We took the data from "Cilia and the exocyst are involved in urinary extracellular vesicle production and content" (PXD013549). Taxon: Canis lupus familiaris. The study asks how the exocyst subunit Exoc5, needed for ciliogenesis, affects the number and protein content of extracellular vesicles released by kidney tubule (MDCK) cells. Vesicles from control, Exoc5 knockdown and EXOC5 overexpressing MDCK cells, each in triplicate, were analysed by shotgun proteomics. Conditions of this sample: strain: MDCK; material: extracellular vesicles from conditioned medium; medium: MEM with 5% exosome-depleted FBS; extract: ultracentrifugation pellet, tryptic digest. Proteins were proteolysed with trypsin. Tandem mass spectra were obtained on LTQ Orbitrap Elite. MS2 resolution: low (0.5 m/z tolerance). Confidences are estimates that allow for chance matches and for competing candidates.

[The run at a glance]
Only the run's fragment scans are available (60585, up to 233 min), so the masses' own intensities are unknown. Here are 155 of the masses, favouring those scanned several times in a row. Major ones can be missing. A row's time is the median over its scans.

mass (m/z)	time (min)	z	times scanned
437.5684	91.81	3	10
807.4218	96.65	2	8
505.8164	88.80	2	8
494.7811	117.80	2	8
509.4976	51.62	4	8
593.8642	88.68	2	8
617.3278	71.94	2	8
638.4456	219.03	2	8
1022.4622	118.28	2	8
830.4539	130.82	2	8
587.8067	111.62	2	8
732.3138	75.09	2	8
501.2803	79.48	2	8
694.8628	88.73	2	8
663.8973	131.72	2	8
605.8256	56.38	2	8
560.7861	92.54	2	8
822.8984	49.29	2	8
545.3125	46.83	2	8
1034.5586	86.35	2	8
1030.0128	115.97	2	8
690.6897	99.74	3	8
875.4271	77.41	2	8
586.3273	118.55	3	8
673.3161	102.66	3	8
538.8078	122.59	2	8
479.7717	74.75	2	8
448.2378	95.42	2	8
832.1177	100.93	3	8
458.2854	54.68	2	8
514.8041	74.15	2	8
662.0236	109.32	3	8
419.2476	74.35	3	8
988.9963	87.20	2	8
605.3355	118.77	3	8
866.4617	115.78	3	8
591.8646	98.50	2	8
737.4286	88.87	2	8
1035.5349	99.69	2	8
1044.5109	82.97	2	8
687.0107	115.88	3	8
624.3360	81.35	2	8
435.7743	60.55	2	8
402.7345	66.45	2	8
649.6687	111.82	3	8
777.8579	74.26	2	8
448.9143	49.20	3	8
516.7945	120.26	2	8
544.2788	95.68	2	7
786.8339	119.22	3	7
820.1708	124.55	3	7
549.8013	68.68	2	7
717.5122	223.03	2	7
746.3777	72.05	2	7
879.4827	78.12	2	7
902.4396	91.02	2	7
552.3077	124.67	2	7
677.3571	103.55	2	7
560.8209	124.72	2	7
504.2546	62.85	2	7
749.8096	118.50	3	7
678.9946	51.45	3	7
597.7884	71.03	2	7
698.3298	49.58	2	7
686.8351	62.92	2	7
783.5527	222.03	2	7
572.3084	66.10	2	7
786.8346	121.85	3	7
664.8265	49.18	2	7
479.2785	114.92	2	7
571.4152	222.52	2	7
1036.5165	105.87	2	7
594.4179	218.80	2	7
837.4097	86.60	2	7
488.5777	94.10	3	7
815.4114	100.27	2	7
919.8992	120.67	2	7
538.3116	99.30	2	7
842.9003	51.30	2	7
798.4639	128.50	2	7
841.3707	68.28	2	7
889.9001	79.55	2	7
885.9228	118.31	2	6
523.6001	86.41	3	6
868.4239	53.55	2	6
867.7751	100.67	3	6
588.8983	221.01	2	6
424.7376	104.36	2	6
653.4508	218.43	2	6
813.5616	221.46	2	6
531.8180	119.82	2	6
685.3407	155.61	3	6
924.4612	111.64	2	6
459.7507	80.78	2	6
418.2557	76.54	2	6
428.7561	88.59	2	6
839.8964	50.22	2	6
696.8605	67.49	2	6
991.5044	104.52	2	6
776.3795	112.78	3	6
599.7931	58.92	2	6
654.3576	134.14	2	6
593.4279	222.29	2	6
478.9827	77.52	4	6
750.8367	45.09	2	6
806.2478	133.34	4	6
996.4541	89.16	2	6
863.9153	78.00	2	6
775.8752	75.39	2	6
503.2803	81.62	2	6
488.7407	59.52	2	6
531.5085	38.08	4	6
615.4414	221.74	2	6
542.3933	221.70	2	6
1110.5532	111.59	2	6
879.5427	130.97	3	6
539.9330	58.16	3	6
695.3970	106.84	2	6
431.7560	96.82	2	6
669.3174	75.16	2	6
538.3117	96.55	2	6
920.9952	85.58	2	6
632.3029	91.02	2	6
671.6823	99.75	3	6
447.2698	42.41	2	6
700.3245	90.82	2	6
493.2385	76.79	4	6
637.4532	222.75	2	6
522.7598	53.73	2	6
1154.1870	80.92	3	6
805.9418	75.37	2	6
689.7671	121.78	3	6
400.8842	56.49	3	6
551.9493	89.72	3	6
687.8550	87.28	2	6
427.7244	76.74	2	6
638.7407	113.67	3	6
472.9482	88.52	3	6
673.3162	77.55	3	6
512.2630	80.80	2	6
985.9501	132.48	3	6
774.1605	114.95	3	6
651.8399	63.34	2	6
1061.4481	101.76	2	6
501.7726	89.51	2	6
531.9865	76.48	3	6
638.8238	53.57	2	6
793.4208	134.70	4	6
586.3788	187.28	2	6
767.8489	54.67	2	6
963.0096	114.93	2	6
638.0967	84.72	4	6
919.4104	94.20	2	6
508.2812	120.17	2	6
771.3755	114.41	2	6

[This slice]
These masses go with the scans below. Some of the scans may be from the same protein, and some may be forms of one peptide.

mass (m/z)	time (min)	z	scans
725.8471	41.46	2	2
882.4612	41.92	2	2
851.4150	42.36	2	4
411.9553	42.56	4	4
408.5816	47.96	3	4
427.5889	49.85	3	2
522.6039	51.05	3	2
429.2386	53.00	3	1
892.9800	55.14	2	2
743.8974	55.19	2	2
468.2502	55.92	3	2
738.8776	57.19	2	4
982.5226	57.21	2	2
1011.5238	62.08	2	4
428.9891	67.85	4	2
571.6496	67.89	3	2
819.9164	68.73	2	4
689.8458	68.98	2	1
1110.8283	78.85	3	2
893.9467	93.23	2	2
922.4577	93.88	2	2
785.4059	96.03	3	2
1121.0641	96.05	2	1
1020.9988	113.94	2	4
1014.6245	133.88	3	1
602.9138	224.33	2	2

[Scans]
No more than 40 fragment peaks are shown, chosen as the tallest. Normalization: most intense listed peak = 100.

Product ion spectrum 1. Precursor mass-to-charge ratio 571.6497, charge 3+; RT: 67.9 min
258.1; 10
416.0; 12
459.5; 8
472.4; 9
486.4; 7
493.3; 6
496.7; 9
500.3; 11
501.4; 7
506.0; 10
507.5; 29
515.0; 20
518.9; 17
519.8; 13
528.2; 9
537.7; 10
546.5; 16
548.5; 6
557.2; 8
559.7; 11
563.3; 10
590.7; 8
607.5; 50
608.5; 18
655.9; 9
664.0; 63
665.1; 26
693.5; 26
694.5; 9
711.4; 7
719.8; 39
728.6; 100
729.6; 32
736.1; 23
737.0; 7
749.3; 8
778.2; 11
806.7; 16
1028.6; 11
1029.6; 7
What each peak is: 546.5 y(5)+, 693.5 y(6)+ +F, 416.0 y(7)++ +H, 1028.6 y(9)+ +PT, 515.0 y(9)++, 607.5 y(11)++ +GK, 664.0 y(12)++ +L, 728.6 y(13)++ +E, 486.4 y(13)+++, 778.2 y(14)++ +V, 806.7 y(15)++ +G, 258.1 b(3)+ +TGV, 500.3 b(5)+ +EL, 506.0 y(9)-H2O++, 694.5 y(6)+ 13C, 1029.6 y(9)+ 13C
Possible identities: {"TGVELGKPTHFTINAK": "99%"}
Protein: Filamin A (FLNA, A0A8C0TBZ3)

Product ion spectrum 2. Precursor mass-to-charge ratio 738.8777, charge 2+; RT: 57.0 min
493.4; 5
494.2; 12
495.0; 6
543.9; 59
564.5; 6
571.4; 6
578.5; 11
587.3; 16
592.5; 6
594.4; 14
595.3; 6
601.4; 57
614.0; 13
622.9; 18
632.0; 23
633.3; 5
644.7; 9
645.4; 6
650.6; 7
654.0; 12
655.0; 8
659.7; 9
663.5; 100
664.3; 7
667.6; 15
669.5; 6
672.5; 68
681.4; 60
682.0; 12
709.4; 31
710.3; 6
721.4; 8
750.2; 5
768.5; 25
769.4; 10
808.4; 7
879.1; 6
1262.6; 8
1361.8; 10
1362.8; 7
What each peak is: 709.4 y(7)+, 601.4 y(12)++, 669.5 b(7)+, 768.5 b(8)+ +V, 1262.6 b(13)+, 632.0 b(13)++, 1361.8 b(14)+ +V, 681.4 b(14)++, 543.9 y(11)-H2O++, 592.5 y(12)-H2O++, 710.3 y(7)+ 13C, 769.4 b(8)+ 13C, 1362.8 b(14)+ 13C
Possible identities: {"STSPPQAVGSNHVVP": "99%"}
Protein: Major vault protein (MVP, A0A8C0SNT7)

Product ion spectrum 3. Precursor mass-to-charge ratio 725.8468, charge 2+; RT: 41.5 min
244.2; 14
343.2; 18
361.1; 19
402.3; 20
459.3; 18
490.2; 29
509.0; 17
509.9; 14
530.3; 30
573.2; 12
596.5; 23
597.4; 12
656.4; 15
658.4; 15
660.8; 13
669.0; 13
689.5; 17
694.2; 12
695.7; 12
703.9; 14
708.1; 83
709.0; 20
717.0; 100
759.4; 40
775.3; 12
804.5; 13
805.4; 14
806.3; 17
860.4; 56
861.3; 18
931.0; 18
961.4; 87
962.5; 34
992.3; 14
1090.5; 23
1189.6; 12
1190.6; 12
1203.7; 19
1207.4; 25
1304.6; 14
What each peak is: 244.2 y(2)+ +PK, 402.3 y(4)+ +SA, 459.3 y(5)+ +G, 530.3 y(6)+ +A, 658.4 y(7)+ +Q, 759.4 y(8)+ +T, 860.4 y(9)+ +T, 961.4 y(10)+ +T, 1090.5 y(11)+ +E, 1203.7 y(12)+ +L, 361.1 b(3)+ +C[Carbamidomethyl]SL, 490.2 b(4)+ +E, 992.3 b(9)+, 1207.4 b(12)+ +GSA, 1304.6 b(13)+ +P, 343.2 b(3)-H2O+, 573.2 b(5)-H2O+, 775.3 b(7)-H2O+, 1189.6 b(12)-H2O+, 717.0 precursor-H2O++, 861.3 y(9)+ 13C, 962.5 y(10)+ 13C
Possible identities: {"C[Carbamidomethyl]SLETTTQAGSAPK": "99%"}
Protein: Envoplakin (EVPL, A0A8P0SAJ2)

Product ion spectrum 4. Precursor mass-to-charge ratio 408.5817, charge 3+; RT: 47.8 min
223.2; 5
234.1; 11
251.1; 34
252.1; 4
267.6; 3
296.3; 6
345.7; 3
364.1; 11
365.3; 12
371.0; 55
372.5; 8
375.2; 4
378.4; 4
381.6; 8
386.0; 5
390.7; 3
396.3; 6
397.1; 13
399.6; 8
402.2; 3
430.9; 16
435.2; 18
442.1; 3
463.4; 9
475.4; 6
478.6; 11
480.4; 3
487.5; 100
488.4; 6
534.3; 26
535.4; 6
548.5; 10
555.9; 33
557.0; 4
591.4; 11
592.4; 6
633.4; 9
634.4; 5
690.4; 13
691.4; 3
What each peak is: 435.2 y(3)+ +C[Carbamidomethyl]KK, 534.3 y(4)+ +V, 267.6 y(4)++, 633.4 y(5)+ +V, 430.9 y(7)++ +VQ, 487.5 y(8)++ +I, 555.9 y(9)++ +H, 371.0 y(9)+++, 251.1 b(2)+ +LH, 463.4 b(4)+ +IV, 591.4 b(5)+ +Q, 296.3 b(5)++, 690.4 b(6)+ +V, 345.7 b(6)++, 475.4 b(8)++ +VC[Carbamidomethyl], 223.2 a(2)+, 535.4 y(4)+ 13C, 592.4 b(5)+ 13C, 634.4 y(5)+ 13C, 691.4 b(6)+ 13C
Possible identities: {"LHIVQVVC[Carbamidomethyl]KK": "99%"}
Protein: Chloride intracellular channel protein (LOC119870527, A0A8C0M4F4)

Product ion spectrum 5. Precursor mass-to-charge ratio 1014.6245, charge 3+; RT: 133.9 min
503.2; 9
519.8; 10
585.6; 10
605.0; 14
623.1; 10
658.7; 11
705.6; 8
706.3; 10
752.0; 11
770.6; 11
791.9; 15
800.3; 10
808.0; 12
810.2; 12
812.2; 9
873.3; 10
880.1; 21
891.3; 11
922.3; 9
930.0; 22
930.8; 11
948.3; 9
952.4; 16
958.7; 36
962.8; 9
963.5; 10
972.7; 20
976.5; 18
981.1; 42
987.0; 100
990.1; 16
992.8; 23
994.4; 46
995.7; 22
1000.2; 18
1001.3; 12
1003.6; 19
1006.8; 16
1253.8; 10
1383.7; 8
What each peak is: -
Possible identities: no peptide assigned

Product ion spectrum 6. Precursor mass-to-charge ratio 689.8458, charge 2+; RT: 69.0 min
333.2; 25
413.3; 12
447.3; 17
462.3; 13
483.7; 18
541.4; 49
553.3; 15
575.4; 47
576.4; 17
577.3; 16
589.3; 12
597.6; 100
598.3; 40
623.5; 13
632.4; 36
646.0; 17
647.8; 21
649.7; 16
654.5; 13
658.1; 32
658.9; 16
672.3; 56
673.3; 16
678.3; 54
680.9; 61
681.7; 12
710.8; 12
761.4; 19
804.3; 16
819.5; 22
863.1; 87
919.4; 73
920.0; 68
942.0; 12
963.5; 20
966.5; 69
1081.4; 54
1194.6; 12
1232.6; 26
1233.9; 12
What each peak is: 333.2 y(3)+ +GEK, 447.3 y(4)+ +N, 575.4 y(5)+ +K, 819.5 y(7)+ +ED, 966.5 y(8)+ +F, 483.7 y(8)++, 1081.4 y(9)+ +D, 541.4 y(9)++, 1194.6 y(10)+ +L, 654.5 y(11)++ +L, 413.3 b(4)+, 804.3 b(7)+ +FED, 1232.6 b(11)+, 680.9 precursor-H2O++, 576.4 y(5)+ 13C
Possible identities: {"ALLDFEDKNGEK": "99%"}
Protein: Major vault protein (MVP, A0A8C0SNT7)

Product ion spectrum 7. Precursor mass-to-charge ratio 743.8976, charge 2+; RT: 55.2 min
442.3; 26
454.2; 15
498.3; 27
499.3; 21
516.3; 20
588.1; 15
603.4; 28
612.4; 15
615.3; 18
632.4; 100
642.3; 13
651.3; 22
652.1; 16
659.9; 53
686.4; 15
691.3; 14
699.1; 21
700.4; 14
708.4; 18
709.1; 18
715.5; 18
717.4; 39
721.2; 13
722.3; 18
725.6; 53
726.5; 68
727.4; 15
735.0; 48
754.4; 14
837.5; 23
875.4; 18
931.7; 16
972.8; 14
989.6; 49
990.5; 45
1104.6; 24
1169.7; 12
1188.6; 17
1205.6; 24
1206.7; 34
What each peak is: 632.4 y(6)+, 875.4 y(8)+ +KD, 989.6 y(9)+ +N, 1104.6 y(10)+ +D, 1205.6 y(11)+ +T, 603.4 y(11)++, 659.9 y(12)++ +I, 498.3 b(5)+, 612.4 b(6)+ +N, 615.3 y(6)-NH3+, 1188.6 y(11)-NH3+, 722.3 b(7)-H2O+, 837.5 b(8)-H2O+, 735.0 precursor-H2O++
Possible identities: {"PAITDNKDGTVTVR": "90%"}
Protein: Filamin A (FLNA, A0A8C0TBZ3)

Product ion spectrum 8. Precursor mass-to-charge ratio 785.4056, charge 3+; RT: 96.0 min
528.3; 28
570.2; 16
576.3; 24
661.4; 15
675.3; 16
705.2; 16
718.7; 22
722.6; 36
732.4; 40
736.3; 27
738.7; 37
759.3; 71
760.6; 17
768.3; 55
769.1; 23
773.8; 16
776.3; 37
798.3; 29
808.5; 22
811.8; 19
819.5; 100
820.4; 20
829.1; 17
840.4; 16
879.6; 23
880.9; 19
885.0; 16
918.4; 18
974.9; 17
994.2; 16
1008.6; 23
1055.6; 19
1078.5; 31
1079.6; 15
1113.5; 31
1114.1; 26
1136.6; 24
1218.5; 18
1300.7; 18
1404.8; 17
What each peak is: 661.4 y(5)+, 808.5 y(6)+ +F, 879.6 y(7)+ +A, 1008.6 y(8)+ +E, 1136.6 y(9)+ +Q, 1113.5 y(19)++, 1055.6 b(10)+, 528.3 b(10)++, 1218.5 b(11)+ +Y, 738.7 b(13)++ +QE, 773.8 b(14)++ +A
Possible identities: {"KGIVDQSQQAYQEAFEISK[Carbamidomethyl]K": "25%", "KGIVDQSQQAYQEAFE[Carbamidomethyl]ISKK": "10%", "something unlisted": "65%"}
The doubt is over which residue is modified.
Protein: Tyrosine 3-monooxygenase/tryptophan 5-monooxygenase activation protein zeta (YWHAZ, A0A8I3Q4Y8), if the peptide is right

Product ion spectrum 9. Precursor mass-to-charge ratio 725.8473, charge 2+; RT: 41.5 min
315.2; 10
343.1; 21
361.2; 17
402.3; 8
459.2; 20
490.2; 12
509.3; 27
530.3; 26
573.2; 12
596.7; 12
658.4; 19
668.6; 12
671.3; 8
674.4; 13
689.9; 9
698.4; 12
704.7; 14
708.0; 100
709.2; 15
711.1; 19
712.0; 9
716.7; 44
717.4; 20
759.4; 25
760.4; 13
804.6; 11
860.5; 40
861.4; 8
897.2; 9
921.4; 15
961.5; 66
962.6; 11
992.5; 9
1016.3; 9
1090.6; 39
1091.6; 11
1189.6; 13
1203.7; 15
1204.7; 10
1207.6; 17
The same precursor as scan 3 and at about the same time. Shared peaks include that scan's y(5)+, y(6)+, y(7)+, y(8)+, y(9)+, y(10)+, y(11)+ and y(12)+.
What each peak is: 315.2 y(3)+ +APK, 402.3 y(4)+ +S, 459.2 y(5)+ +G, 530.3 y(6)+ +A, 658.4 y(7)+ +Q, 759.4 y(8)+ +T, 860.5 y(9)+ +T, 961.5 y(10)+ +T, 1090.6 y(11)+ +E, 1203.7 y(12)+ +L, 361.2 b(3)+ +C[Carbamidomethyl]SL, 490.2 b(4)+ +E, 921.4 b(8)+, 992.5 b(9)+ +A, 1207.6 b(12)+ +GSA, 343.1 b(3)-H2O+, 573.2 b(5)-H2O+, 674.4 b(6)-H2O+, 1189.6 b(12)-H2O+, 716.7 precursor-H2O++, 760.4 y(8)+ 13C, 861.4 y(9)+ 13C, 962.6 y(10)+ 13C, 1091.6 y(11)+ 13C, 1204.7 y(12)+ 13C
Possible identities: {"C[Carbamidomethyl]SLETTTQAGSAPK": "99%"}
Protein: Envoplakin (EVPL, A0A8P0SAJ2)

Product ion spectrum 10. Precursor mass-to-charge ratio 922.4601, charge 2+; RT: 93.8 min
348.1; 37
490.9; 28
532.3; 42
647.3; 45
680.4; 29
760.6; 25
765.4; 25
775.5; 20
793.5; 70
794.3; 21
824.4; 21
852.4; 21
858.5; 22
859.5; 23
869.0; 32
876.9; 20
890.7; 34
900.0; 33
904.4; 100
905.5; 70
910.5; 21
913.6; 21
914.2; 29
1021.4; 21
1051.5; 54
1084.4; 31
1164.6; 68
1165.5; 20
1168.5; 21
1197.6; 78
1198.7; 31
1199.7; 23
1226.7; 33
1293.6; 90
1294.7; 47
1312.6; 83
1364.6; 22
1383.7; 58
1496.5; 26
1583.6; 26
What each peak is: 348.1 y(3)+ +SNK, 532.3 y(5)+ +AI, 647.3 y(6)+ +D, 1051.5 y(9)+ +QYI, 1164.6 y(10)+ +L, 1293.6 y(11)+ +E, 680.4 b(5)+, 793.5 b(6)+ +L, 1084.4 b(8)+ +QY, 1197.6 b(9)+ +I, 1312.6 b(10)+ +D, 1383.7 b(11)+ +A, 775.5 b(6)-H2O+, 904.4 b(7)-NH3+, 765.4 a(6)+, 760.6 y(7)+ or y(13)-NH3++, 913.6 precursor-H2O++, 914.2 precursor-NH3++, 794.3 b(6)+ 13C, 905.5 b(7)-NH3+ 13C, 1165.5 y(10)+ 13C, 1198.7 b(9)+ 13C, 1294.7 y(11)+ 13C
Possible identities: {"[Carbamidomethyl]-YSDKELQYIDAISNK": "70%", "something unlisted": "30%"}
Protein: BAR/IMD domain-containing adapter protein 2 (BAIAP2, A0A8P0TFW9), if the peptide is right

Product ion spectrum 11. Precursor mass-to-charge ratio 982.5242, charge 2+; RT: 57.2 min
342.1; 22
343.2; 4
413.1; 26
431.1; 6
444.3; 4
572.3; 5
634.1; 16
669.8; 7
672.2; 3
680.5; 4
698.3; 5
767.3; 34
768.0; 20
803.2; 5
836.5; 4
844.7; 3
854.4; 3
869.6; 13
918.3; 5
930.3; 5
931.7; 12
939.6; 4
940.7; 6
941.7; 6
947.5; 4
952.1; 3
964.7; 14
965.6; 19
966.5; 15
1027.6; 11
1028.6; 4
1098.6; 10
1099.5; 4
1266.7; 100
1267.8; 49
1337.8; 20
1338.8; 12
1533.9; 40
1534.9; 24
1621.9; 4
What each peak is: 444.3 y(4)+, 572.3 y(5)+ +K, 869.6 y(8)+ +PAE, 940.7 y(9)+ +A, 1027.6 y(10)+ +S, 1098.6 y(11)+ +A, 1266.7 y(13)+ +PA, 634.1 y(13)++, 1337.8 y(14)+ +A, 1533.9 y(16)+ +PV, 803.2 y(17)++ +A, 918.3 y(19)++ +ET, 431.1 b(4)+, 698.3 b(7)+ +PVA, 1621.9 b(17)+, 342.1 b(3)-H2O+, 413.1 b(4)-H2O+, 767.3 y(16)++ or a(8)+, 1028.6 y(10)+ 13C, 1099.5 y(11)+ 13C, 1267.8 y(13)+ 13C, 1338.8 y(14)+ 13C, 1534.9 y(16)+ 13C
Possible identities: {"[Acetyl]-SETAPVAPAASAPAEKTPVK": "99%"}
Protein: a variant or close relative of Histone H2B (A0A8C0TVM6)

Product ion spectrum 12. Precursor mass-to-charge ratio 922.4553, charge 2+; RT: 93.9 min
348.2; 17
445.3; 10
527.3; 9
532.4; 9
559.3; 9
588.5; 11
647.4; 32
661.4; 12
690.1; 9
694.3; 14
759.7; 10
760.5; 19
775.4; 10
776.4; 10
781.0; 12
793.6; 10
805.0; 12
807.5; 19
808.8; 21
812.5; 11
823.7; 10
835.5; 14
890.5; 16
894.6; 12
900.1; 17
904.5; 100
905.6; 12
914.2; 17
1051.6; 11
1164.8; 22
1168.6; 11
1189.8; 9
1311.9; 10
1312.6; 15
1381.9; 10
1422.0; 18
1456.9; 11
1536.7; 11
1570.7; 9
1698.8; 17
What each peak is: 348.2 y(3)+ +SNK, 532.4 y(5)+ +AI, 647.4 y(6)+ +D, 760.5 y(7)+ +I, 1051.6 y(9)+ +QY, 1164.8 y(10)+ +L, 1422.0 y(12)+ +KE, 1536.7 y(13)+ +D, 812.5 y(14)++ +S, 1312.6 b(10)+, 775.4 b(6)-H2O+, 904.5 b(7)-NH3+, 905.6 b(7)-NH3+ 13C
Possible identities: {"[Carbamidomethyl]-YSDKELQYIDAISNK": "85%", "something unlisted": "15%"}
Protein: BAR/IMD domain-containing adapter protein 2 (BAIAP2, A0A8P0TFW9)

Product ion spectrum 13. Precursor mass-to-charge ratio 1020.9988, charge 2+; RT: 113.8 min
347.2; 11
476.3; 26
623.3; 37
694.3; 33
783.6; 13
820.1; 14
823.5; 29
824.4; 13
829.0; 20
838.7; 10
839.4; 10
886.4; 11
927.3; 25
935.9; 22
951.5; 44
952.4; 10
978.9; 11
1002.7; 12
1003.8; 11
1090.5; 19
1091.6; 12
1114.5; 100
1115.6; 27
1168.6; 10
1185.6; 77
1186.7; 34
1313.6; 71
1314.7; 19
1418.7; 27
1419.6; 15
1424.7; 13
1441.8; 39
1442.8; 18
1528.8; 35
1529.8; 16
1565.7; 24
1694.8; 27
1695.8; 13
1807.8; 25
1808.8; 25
What each peak is: 347.2 y(3)+ +ISK, 476.3 y(4)+ +E, 623.3 y(5)+ +F, 694.3 y(6)+ +A, 823.5 y(7)+ +E, 951.5 y(8)+ +Q, 1114.5 y(9)+ +Y, 1185.6 y(10)+ +A, 1313.6 y(11)+ +Q, 1441.8 y(12)+ +Q, 1528.8 y(13)+ +S, 829.0 y(14)++ +Q, 886.4 y(15)++ +D, 935.9 y(16)++ +V, 1090.5 b(10)+, 1418.7 b(13)+ +QEA, 1565.7 b(14)+ +F, 1694.8 b(15)+ +E, 1807.8 b(16)+ +I, 1168.6 y(10)-NH3+, 1424.7 y(12)-NH3+, 820.1 y(14)-H2O++, 839.4 b(8)-NH3+, 824.4 y(7)+ 13C, 952.4 y(8)+ 13C, 1091.6 b(10)+ 13C, 1115.6 y(9)+ 13C, 1186.7 y(10)+ 13C, 1314.7 y(11)+ 13C, 1419.6 b(13)+ 13C, 1442.8 y(12)+ 13C, 1529.8 y(13)+ 13C, 1695.8 b(15)+ 13C, 1808.8 b(16)+ 13C
Possible identities: {"GIVDQSQQAYQEAFEISK": "99%"}
Protein: Tyrosine 3-monooxygenase/tryptophan 5-monooxygenase activation protein zeta (YWHAZ, A0A8I3Q4Y8)

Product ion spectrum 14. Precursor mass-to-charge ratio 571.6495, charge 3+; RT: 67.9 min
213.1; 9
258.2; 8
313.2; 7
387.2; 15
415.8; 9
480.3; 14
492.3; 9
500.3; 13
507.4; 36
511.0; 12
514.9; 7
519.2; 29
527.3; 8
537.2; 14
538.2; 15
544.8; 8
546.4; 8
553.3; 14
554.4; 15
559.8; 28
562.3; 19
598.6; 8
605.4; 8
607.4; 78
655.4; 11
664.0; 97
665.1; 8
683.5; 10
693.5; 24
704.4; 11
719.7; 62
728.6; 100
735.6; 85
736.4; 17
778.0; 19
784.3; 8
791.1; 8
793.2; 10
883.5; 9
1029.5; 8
Same precursor as scan 1 and at about the same time. Shared peaks include scan 1's y(5)+, y(6)+, y(7)++, y(9)++, y(11)++, y(12)++, y(13)++ and y(14)++.
What each peak is: 546.4 y(5)+, 693.5 y(6)+ +F, 415.8 y(7)++ +H, 514.9 y(9)++ +PT, 607.4 y(11)++ +GK, 664.0 y(12)++ +L, 728.6 y(13)++ +E, 778.0 y(14)++ +V, 519.2 y(14)+++, 538.2 y(15)+++ +G, 258.2 b(3)+ +TGV, 387.2 b(4)+ +E, 500.3 b(5)+ +L, 883.5 b(9)+, 511.0 b(10)++ +H, 784.3 b(15)++, 598.6 y(11)-H2O++, 719.7 y(13)-H2O++
Possible identities: {"TGVELGKPTHFTINAK": "99%"}
Protein: Filamin A (FLNA, A0A8C0TBZ3)

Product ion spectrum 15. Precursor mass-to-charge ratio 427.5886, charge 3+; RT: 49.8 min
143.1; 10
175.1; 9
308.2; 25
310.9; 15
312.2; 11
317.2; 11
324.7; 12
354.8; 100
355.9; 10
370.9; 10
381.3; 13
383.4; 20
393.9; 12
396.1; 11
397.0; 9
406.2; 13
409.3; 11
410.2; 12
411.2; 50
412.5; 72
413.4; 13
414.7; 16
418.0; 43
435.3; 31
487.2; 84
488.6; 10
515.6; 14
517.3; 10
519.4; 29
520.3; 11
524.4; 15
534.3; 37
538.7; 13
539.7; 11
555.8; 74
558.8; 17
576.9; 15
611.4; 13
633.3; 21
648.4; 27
Compared with scan 4, the neutral mass is about 57.02 Da heavier. Shared peaks include that scan's y(3)+, y(4)+, y(5)+, y(8)++ and y(9)++. Moved by the same mass, divided by the ion's charge: that scan's b(2)+ to 308.2, b(5)+ to 648.4, b(5)++ to 324.7.
What each peak is: 435.3 y(3)+ +C[Carbamidomethyl]KK, 534.3 y(4)+ +V, 633.3 y(5)+ +V, 317.2 y(5)++, 381.3 y(6)++ +Q, 487.2 y(8)++ +IV, 555.8 y(9)++ +H, 308.2 b(2)+ +[Carbamidomethyl]-LH, 648.4 b(5)+ +IVQ, 324.7 b(5)++, 517.3 y(4)-NH3+, 558.8 b(9)-H2O++, 143.1 a(1)+
Possible identities: {"[Carbamidomethyl]-LHIVQVVC[Carbamidomethyl]KK": "80%", "something unlisted": "20%"}
Protein: Chloride intracellular channel protein (LOC119870527, A0A8C0M4F4), if the peptide is right

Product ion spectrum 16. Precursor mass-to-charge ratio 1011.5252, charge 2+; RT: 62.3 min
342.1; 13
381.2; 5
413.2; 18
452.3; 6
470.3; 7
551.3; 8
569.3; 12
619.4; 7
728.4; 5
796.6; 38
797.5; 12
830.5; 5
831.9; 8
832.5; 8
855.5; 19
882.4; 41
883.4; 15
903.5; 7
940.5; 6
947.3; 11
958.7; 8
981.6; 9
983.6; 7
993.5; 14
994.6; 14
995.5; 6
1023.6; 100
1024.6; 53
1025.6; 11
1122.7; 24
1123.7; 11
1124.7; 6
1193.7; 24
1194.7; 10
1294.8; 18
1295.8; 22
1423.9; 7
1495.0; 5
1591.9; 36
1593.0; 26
What each peak is: 855.5 y(8)+, 1023.6 y(10)+ +PA, 1122.7 y(11)+ +V, 1193.7 y(12)+ +A, 1294.8 y(13)+ +T, 1423.9 y(14)+ +E, 1495.0 y(15)+ +A, 1591.9 y(16)+ +P, 796.6 y(16)++, 831.9 y(17)++ +A, 947.3 y(19)++ +ET, 728.4 b(7)+, 342.1 b(3)-H2O+, 413.2 b(4)-H2O+, 981.6 b(10)-H2O+, 882.4 b(9)-H2O+ or y(18)++, 1024.6 y(10)+ 13C, 1123.7 y(11)+ 13C, 1194.7 y(12)+ 13C, 1593.0 y(16)+ 13C
Possible identities: {"[Acetyl]-SETAPAETAVPAPVEKSPAK": "99%"}
Protein: a variant or close relative of Histone H2B (A0A8C0TVM6)

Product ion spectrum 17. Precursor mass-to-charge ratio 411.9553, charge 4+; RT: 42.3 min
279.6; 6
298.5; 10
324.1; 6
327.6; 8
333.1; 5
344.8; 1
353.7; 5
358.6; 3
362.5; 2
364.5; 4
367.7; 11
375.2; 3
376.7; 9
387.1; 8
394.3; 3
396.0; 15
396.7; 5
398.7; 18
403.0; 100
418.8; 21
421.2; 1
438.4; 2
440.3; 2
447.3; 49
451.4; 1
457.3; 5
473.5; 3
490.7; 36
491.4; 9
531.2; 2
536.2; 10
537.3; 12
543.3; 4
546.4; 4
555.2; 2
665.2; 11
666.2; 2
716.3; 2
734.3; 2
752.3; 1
What each peak is: 418.8 y(7)++, 447.3 y(8)++ +G, 298.5 y(8)+++, 490.7 y(9)++ +S, 536.2 b(4)+, 665.2 b(5)+ +E, 376.7 b(6)++ +S, 734.3 b(6)-H2O+, 403.0 b(3)-H2O+ or y(11)-H2O+++, 666.2 b(5)+ 13C
Possible identities: {"QEYDESGPSIVHRK": "90%"}
Protein: Actin, cytoplasmic 1 (ACTB, O18840)

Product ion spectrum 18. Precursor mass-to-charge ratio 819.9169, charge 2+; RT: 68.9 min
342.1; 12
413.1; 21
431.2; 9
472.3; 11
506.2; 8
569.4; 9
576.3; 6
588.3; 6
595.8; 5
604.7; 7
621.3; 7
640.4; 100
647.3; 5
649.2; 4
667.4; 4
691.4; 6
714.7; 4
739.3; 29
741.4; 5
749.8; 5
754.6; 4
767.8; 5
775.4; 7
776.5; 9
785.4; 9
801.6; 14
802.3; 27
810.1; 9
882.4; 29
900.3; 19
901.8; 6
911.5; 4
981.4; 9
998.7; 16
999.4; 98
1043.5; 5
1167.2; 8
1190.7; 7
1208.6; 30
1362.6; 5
Compared with scan 16, the neutral mass is about 383.22 Da lighter. Moved by the same mass: that scan's y(8)+ to 472.3 (y(4)+ here), y(10)+ to 640.4 (y(6)+ here), y(11)+ to 739.3 (y(7)+ here), y(13)+ to 911.5 (y(9)+ here), y(16)+ to 1208.6 (y(12)+ here).
What each peak is: 472.3 y(4)+, 640.4 y(6)+ +PA, 739.3 y(7)+ +V, 911.5 y(9)+ +TA, 1208.6 y(12)+ +PAE, 604.7 y(12)++, 431.2 b(4)+, 900.3 b(9)+, 999.4 b(10)+ +V, 1190.7 y(12)-H2O+, 595.8 y(12)-H2O++, 1362.6 y(14)-H2O+, 342.1 b(3)-H2O+, 413.1 b(4)-H2O+, 882.4 b(9)-H2O+, 981.4 b(10)-H2O+
Possible identities: {"[Acetyl]-SETAPAETAVPAPVEK": "90%"}
Protein: a variant or close relative of Histone H2B (A0A8C0TVM6)

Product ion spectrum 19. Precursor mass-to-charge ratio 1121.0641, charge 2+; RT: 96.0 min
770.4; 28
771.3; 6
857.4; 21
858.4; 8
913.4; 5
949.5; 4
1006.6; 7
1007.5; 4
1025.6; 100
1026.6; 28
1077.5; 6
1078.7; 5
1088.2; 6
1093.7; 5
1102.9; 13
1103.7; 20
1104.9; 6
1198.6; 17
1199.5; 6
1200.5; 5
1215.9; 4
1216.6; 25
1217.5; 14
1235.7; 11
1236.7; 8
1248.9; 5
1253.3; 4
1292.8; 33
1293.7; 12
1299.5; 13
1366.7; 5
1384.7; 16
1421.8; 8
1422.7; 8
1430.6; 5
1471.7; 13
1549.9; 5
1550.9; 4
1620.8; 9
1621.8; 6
What each peak is: 770.4 y(7)+, 857.4 y(8)+ +S, 1025.6 y(10)+ +PA, 1235.7 y(12)+ +PI, 1292.8 y(13)+ +G, 1421.8 y(14)+ +E, 1549.9 y(15)+ +Q, 1620.8 y(16)+ +A, 949.5 b(9)+, 1006.6 b(10)+ +G, 1103.7 b(11)+ +P, 1216.6 b(12)+ +I, 1384.7 b(14)+ +PA, 1471.7 b(15)+ +S, 1198.6 b(12)-H2O+, 1366.7 b(14)-H2O+, 771.3 y(7)+ 13C, 858.4 y(8)+ 13C, 1026.6 y(10)+ 13C, 1104.9 b(11)+ 13C, 1217.5 b(12)+ 13C, 1236.7 y(12)+ 13C, 1293.7 y(13)+ 13C, 1422.7 y(14)+ 13C, 1621.8 y(16)+ 13C
Possible identities: {"GFESTVAQEGPIPASPGALQER": "90%"}
Protein: Envoplakin (EVPL, A0A8P0SAJ2)

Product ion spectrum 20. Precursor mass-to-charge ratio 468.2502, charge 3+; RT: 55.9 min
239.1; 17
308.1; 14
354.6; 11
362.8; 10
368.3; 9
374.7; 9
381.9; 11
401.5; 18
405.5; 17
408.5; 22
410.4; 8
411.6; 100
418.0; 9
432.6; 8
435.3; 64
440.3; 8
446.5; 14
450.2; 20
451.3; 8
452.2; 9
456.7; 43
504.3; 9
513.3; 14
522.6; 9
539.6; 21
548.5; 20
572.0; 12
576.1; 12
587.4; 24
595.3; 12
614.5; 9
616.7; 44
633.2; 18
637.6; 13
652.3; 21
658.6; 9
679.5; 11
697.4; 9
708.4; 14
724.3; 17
What each peak is: 401.5 y(3)+ +LIR, 587.4 y(4)+ +W, 724.3 y(5)+ +H, 548.5 y(9)++, 616.7 y(10)++ +H, 652.3 y(11)++ +A, 435.3 y(11)+++, 308.1 b(3)+ +VAH, 410.4 b(11)+++
Possible identities: {"VAHQAGDHWLIR": "99%"}
Protein: Major vault protein (MVP, A0A8C0SNT7)

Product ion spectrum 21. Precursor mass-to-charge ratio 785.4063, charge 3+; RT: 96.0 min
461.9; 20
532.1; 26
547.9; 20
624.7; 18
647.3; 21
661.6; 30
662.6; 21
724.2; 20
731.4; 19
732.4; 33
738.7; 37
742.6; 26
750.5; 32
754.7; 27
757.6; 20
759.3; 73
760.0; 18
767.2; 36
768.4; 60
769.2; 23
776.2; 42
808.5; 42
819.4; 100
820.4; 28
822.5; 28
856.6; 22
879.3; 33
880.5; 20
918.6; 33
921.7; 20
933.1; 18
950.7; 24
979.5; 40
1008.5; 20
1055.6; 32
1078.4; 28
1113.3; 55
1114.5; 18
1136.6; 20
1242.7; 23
What each peak is: 661.6 y(5)+, 808.5 y(6)+ +F, 879.3 y(7)+ +A, 1008.5 y(8)+ +E, 1136.6 y(9)+ +Q, 921.7 y(15)++, 1113.3 y(19)++, 856.6 b(8)+, 1055.6 b(10)+ +QA, 738.7 b(13)++ +YQE
Possible identities: {"KGIVDQSQQAYQEAFEISK[Carbamidomethyl]K": "55%", "KGIVDQSQQAYQEAFE[Carbamidomethyl]ISKK": "10%", "KGIVDQSQQAYQEAFEISKK[Carbamidomethyl]": "5%", "something unlisted": "30%"}
The doubt is over which residue is modified.
Protein: Tyrosine 3-monooxygenase/tryptophan 5-monooxygenase activation protein zeta (YWHAZ, A0A8I3Q4Y8), if the peptide is right

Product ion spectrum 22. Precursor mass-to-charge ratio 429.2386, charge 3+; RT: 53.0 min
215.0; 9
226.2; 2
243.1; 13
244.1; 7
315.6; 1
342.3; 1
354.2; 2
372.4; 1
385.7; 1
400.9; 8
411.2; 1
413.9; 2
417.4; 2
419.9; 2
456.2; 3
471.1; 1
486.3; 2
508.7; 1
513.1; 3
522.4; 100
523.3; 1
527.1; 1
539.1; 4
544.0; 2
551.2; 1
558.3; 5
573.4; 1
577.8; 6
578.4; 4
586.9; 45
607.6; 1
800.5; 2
What each peak is: 800.5 y(7)+, 400.9 y(7)++, 522.4 y(10)++ +GAD, 586.9 y(11)++ +E, 243.1 b(2)+ +LE, 486.3 b(5)+ +GAD, 577.8 y(11)-H2O++, 215.0 a(2)+
Possible identities: {"LEGADVSLKEPK": "80%", "something unlisted": "20%"}
Protein: AHNAK nucleoprotein (AHNAK, A0A8C0MJ24), if the peptide is right

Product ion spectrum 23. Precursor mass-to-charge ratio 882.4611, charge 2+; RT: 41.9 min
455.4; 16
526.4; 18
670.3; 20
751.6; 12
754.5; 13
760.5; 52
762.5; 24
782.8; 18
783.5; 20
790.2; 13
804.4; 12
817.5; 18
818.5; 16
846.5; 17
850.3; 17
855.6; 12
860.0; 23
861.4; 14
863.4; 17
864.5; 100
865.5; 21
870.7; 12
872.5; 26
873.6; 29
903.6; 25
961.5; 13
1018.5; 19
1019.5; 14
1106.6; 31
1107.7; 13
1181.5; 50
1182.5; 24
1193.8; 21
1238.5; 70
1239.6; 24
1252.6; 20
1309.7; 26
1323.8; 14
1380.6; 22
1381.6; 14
What each peak is: -
Possible identities: unassigned

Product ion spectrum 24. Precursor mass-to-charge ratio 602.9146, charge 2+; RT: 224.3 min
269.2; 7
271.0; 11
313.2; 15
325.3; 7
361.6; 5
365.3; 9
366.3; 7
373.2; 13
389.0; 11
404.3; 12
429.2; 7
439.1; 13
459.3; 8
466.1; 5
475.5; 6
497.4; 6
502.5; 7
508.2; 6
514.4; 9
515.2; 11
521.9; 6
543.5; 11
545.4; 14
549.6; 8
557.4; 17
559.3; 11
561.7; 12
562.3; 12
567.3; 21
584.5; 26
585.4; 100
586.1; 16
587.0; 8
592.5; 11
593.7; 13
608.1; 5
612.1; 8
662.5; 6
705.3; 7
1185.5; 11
What each peak is: -
Possible identities: no confident match

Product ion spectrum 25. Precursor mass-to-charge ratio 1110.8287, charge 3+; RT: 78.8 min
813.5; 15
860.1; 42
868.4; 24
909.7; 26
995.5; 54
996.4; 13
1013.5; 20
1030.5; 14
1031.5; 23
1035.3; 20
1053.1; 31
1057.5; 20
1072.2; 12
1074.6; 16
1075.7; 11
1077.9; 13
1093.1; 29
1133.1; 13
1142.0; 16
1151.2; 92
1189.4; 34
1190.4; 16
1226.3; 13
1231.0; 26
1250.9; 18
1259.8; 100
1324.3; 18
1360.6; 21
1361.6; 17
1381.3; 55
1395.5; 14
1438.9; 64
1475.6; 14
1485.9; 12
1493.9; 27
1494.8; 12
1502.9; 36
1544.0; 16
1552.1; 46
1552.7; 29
What each peak is: 868.4 y(7)+, 1031.5 y(8)+ +Y, 1189.4 y(10)+ +GT, 1360.6 y(12)+ +GN, 1475.6 y(13)+ +N[Deamidated], 860.1 y(15)++ +KD, 909.7 y(16)++ +V, 995.5 y(18)++ +AT, 1053.1 y(19)++ +D, 1151.2 y(21)++ +PV, 1231.0 y(22)++ +C[Carbamidomethyl], 1259.8 y(23)++ +G, 1324.3 y(24)++ +E, 1381.3 y(25)++ +N, 1438.9 y(26)++ +D, 1502.9 y(27)++ +Q, 1552.1 y(28)++ +V, 1035.3 y(28)+++, 1077.9 y(29)+++ +Q, 813.5 b(7)+, 1030.5 b(9)+ +GC[Carbamidomethyl], 1226.3 b(11)+ +PV, 1395.5 b(13)-NH3+, 1013.5 y(8)-H2O+ or b(9)-NH3+, 1190.4 y(10)+ 13C, 1361.6 y(12)+ 13C
Possible identities: {"VQVQDNEGC[Carbamidomethyl]PVDATVKDN[Deamidated]GNGTYSC[Carbamidomethyl]SYVPR": "55%", "VQVQDNEGC[Carbamidomethyl]PVDATVKDNGN[Deamidated]GTYSC[Carbamidomethyl]SYVPR": "40%"}
The doubt is over which residue is modified.
Protein: Filamin A (FLNA, A0A8C0TBZ3)

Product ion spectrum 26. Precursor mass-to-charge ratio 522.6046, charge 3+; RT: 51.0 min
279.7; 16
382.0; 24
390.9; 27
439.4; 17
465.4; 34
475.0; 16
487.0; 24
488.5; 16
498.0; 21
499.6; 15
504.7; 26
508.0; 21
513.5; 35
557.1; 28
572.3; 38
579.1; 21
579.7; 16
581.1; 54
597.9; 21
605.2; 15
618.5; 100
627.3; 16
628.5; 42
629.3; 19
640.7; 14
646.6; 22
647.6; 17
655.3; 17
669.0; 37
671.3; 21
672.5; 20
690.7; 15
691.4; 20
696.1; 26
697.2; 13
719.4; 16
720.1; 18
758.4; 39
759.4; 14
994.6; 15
What each peak is: 572.3 y(4)+, 671.3 y(5)+ +V, 758.4 y(6)+ +S, 504.7 y(8)++ +SY, 279.7 b(4)++, 994.6 b(8)+, 498.0 b(8)++, 579.7 b(9)++ +Y, 627.3 b(5)-H2O+, 439.4 b(7)-H2O++, 759.4 y(6)+ 13C
Possible identities: {"[Carbamidomethyl]-SRKESYSVYVYK": "45%", "SRK[Carbamidomethyl]ESYSVYVYK": "30%", "SRKE[Carbamidomethyl]SYSVYVYK": "15%"}
The doubt is over which residue is modified.
Protein: a variant or close relative of Histone H2B (A0A8C0TVM6)

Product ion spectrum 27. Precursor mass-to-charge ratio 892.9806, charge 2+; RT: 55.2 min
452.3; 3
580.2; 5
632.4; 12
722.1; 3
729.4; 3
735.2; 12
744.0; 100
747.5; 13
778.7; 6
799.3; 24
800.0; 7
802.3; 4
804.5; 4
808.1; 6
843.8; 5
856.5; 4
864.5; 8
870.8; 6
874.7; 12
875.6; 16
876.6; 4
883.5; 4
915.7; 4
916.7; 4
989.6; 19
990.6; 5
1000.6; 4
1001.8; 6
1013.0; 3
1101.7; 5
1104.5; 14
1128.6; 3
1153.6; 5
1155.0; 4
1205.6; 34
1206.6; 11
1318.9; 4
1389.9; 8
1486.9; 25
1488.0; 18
Against scan 7, this peptide measures about 298.17 Da heavier. Recurring here: scan 7's y(6)+, y(8)+, y(9)+, y(10)+ and y(11)+.
What each peak is: 632.4 y(6)+, 747.5 y(7)+ +D, 875.6 y(8)+ +K, 989.6 y(9)+ +N, 1104.5 y(10)+ +D, 1205.6 y(11)+ +T, 1318.9 y(12)+ +I, 1389.9 y(13)+ +A, 1486.9 y(14)+ +P, 744.0 y(14)++, 808.1 y(15)++ +Q, 843.8 y(16)++ +A, 580.2 b(6)+, 1153.6 b(11)+, 729.4 y(7)-H2O+, 735.2 y(14)-H2O++, 799.3 y(15)-H2O++, 778.7 b(8)-H2O+, 876.6 y(8)+ 13C, 990.6 y(9)+ 13C, 1206.6 y(11)+ 13C, 1488.0 y(14)+ 13C
Possible identities: {"VAQPAITDNKDGTVTVR": "99%"}
Protein: Filamin A (FLNA, A0A8C0TBZ3)

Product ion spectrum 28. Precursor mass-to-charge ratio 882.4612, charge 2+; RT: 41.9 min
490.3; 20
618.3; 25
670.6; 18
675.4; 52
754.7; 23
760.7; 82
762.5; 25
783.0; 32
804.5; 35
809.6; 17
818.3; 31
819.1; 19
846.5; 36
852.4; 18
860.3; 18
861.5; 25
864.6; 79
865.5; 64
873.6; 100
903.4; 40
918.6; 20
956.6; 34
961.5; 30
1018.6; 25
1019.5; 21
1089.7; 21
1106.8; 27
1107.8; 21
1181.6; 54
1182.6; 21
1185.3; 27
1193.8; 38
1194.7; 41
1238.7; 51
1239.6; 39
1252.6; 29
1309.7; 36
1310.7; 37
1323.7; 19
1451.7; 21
What each peak is: 490.3 y(4)+, 675.4 y(5)+ +K[Carbamidomethyl], 804.5 y(6)+ +E, 903.4 y(7)+ +V, 1018.6 y(8)+ +D, 1181.6 y(9)+ +Y, 1238.7 y(10)+ +G, 1309.7 y(11)+ +A, 1451.7 y(13)+ +AA, 783.0 y(14)++ +L, 861.5 b(9)+, 1089.7 b(11)+ +VE, 809.6 y(15)-H2O++, 873.6 precursor-H2O++, 1182.6 y(9)+ 13C, 1239.6 y(10)+ 13C, 1310.7 y(11)+ 13C
Possible identities: {"KALAAAGYDVEK[Carbamidomethyl]NNSR": "35%", "something unlisted": "65%"}
Protein: Histone H2B (A0A8C0TVM6), if the peptide is right

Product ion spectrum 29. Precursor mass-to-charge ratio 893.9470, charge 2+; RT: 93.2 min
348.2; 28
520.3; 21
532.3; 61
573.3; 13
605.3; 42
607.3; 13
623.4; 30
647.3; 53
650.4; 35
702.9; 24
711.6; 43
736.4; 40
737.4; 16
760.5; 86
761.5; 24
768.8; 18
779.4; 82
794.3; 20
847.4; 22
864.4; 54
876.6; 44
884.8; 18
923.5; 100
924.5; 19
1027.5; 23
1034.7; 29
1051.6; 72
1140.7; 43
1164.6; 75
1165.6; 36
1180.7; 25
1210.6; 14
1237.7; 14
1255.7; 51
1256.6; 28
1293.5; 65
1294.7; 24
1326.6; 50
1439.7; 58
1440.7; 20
Relative to scan 12, the neutral mass is about 57.02 Da lighter. Shared peaks include scan 12's y(3)+, y(5)+, y(6)+, y(7)+, y(9)+ and y(10)+. Moved by the same mass: that scan's b(10)+ to 1255.7.
What each peak is: 348.2 y(3)+ +SNK, 532.3 y(5)+ +AI, 647.3 y(6)+ +D, 760.5 y(7)+ +I, 923.5 y(8)+ +Y, 1051.6 y(9)+ +Q, 1164.6 y(10)+ +L, 1293.5 y(11)+ +E, 711.6 y(12)++ +K, 768.8 y(13)++ +D, 623.4 b(5)+, 736.4 b(6)+ +L, 864.4 b(7)+ +Q, 1027.5 b(8)+ +Y, 1140.7 b(9)+ +I, 1255.7 b(10)+ +D, 1326.6 b(11)+ +A, 1439.7 b(12)+ +I, 605.3 b(5)-H2O+, 847.4 b(7)-NH3+, 1237.7 b(10)-H2O+, 884.8 precursor-H2O++, 737.4 b(6)+ 13C, 761.5 y(7)+ 13C, 924.5 y(8)+ 13C, 1165.6 y(10)+ 13C, 1256.6 b(10)+ 13C, 1294.7 y(11)+ 13C, 1440.7 b(12)+ 13C
Possible identities: {"YSDKELQYIDAISNK": "99%"}
Protein: BAR/IMD domain-containing adapter protein 2 (BAIAP2, A0A8P0TFW9)

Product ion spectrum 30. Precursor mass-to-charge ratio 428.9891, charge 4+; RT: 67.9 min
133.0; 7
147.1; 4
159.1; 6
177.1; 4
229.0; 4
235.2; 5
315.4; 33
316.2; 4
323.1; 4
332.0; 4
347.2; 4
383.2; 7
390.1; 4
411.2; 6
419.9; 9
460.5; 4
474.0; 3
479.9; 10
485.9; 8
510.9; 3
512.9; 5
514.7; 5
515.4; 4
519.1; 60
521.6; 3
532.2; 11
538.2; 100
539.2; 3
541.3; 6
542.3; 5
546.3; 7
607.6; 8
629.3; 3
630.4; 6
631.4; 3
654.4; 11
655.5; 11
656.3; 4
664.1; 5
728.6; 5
The same neutral mass as scan 1, at another charge and at about the same time. The peaks in common include that scan's y(5)+, y(9)++, y(12)++ and y(13)++.
What each peak is: 147.1 y(1)+ +K, 332.0 y(3)+ +NA, 546.3 y(5)+ +TI, 514.7 y(9)++, 664.1 y(12)++ +LGK, 728.6 y(13)++ +E, 519.1 y(14)+++ +V, 538.2 y(15)+++ +G, 159.1 b(2)+ +TG, 510.9 b(10)++, 479.9 y(13)-H2O+++, 532.2 y(15)-H2O+++
Possible identities: {"TGVELGKPTHFTINAK": "99%"}
Protein: Filamin A (FLNA, A0A8C0TBZ3)

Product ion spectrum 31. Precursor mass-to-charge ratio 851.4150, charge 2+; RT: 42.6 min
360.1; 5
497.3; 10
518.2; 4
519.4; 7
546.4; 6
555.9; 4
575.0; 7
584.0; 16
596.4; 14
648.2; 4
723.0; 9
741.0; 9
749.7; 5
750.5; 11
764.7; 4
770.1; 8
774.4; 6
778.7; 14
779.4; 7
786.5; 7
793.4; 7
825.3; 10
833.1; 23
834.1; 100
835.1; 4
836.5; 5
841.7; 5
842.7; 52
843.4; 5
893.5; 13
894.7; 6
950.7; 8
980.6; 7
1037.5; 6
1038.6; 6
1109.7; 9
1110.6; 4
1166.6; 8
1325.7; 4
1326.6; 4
What each peak is: -
Possible identities: unknown

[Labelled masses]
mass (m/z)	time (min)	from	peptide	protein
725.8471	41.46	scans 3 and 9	C[Carbamidomethyl]SLETTTQAGSAPK	EVPL
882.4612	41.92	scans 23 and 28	KALAAAGYDVEK[Carbamidomethyl]NNSR (only a guess)	Histone H2B (A0A8C0TVM6), if the peptide is right
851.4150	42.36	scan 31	unassigned	-
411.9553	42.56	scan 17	QEYDESGPSIVHRK	ACTB
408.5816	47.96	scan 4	LHIVQVVC[Carbamidomethyl]KK	Chloride intracellular channel protein (A0A8C0M4F4)
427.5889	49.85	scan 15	[Carbamidomethyl]-LHIVQVVC[Carbamidomethyl]KK (uncertain)	Chloride intracellular channel protein (A0A8C0M4F4), if the peptide is right
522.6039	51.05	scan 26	[Carbamidomethyl]-SRKESYSVYVYK (site uncertain)	a variant or close relative of Histone H2B (A0A8C0TVM6)
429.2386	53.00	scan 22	LEGADVSLKEPK (uncertain)	AHNAK, if the peptide is right
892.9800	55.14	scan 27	VAQPAITDNKDGTVTVR	FLNA
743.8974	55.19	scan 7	PAITDNKDGTVTVR	FLNA
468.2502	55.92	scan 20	VAHQAGDHWLIR	MVP
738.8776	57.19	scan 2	STSPPQAVGSNHVVP	MVP
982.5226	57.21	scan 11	[Acetyl]-SETAPVAPAASAPAEKTPVK	a variant or close relative of Histone H2B (A0A8C0TVM6)
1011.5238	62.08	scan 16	[Acetyl]-SETAPAETAVPAPVEKSPAK	a variant or close relative of Histone H2B (A0A8C0TVM6)
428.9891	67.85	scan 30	TGVELGKPTHFTINAK	FLNA
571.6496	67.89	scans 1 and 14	TGVELGKPTHFTINAK	FLNA
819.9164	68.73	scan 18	[Acetyl]-SETAPAETAVPAPVEK	a variant or close relative of Histone H2B (A0A8C0TVM6)
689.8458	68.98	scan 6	ALLDFEDKNGEK	MVP
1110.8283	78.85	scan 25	VQVQDNEGC[Carbamidomethyl]PVDATVKDN[Deamidated]GNGTYSC[Carbamidomethyl]SYVPR (site uncertain)	FLNA
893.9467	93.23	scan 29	YSDKELQYIDAISNK	BAIAP2
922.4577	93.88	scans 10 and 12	[Carbamidomethyl]-YSDKELQYIDAISNK	BAIAP2
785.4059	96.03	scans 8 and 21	KGIVDQSQQAYQEAFEISK[Carbamidomethyl]K (uncertain)	YWHAZ, if the peptide is right
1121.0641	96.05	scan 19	GFESTVAQEGPIPASPGALQER	EVPL
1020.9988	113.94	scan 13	GIVDQSQQAYQEAFEISK	YWHAZ
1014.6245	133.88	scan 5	unassigned	-
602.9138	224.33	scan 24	unassigned	-

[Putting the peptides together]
- Scans 1, 7, 14, 25, 27 and 30: 4 peptides of Filamin A (FLNA, A0A8C0TBZ3). These scans cover residues 709-738, 885-900 and 1815-1831 of its 2646 residues.
- Scans 2, 6 and 20: 3 peptides of Major vault protein (MVP, A0A8C0SNT7). These scans cover residues 125-136, 349-360 and 876-890 of its 890 residues.
- Scans 3, 9 and 19: 2 peptides of Envoplakin (EVPL, A0A8P0SAJ2). These scans cover residues 689-710 and 869-882 of its 2072 residues.
- Scans 11, 16, 18 and 26: 4 peptides of Histone H2B (A0A8C0TVM6) or of its close relatives. Scan 28 may belong here too.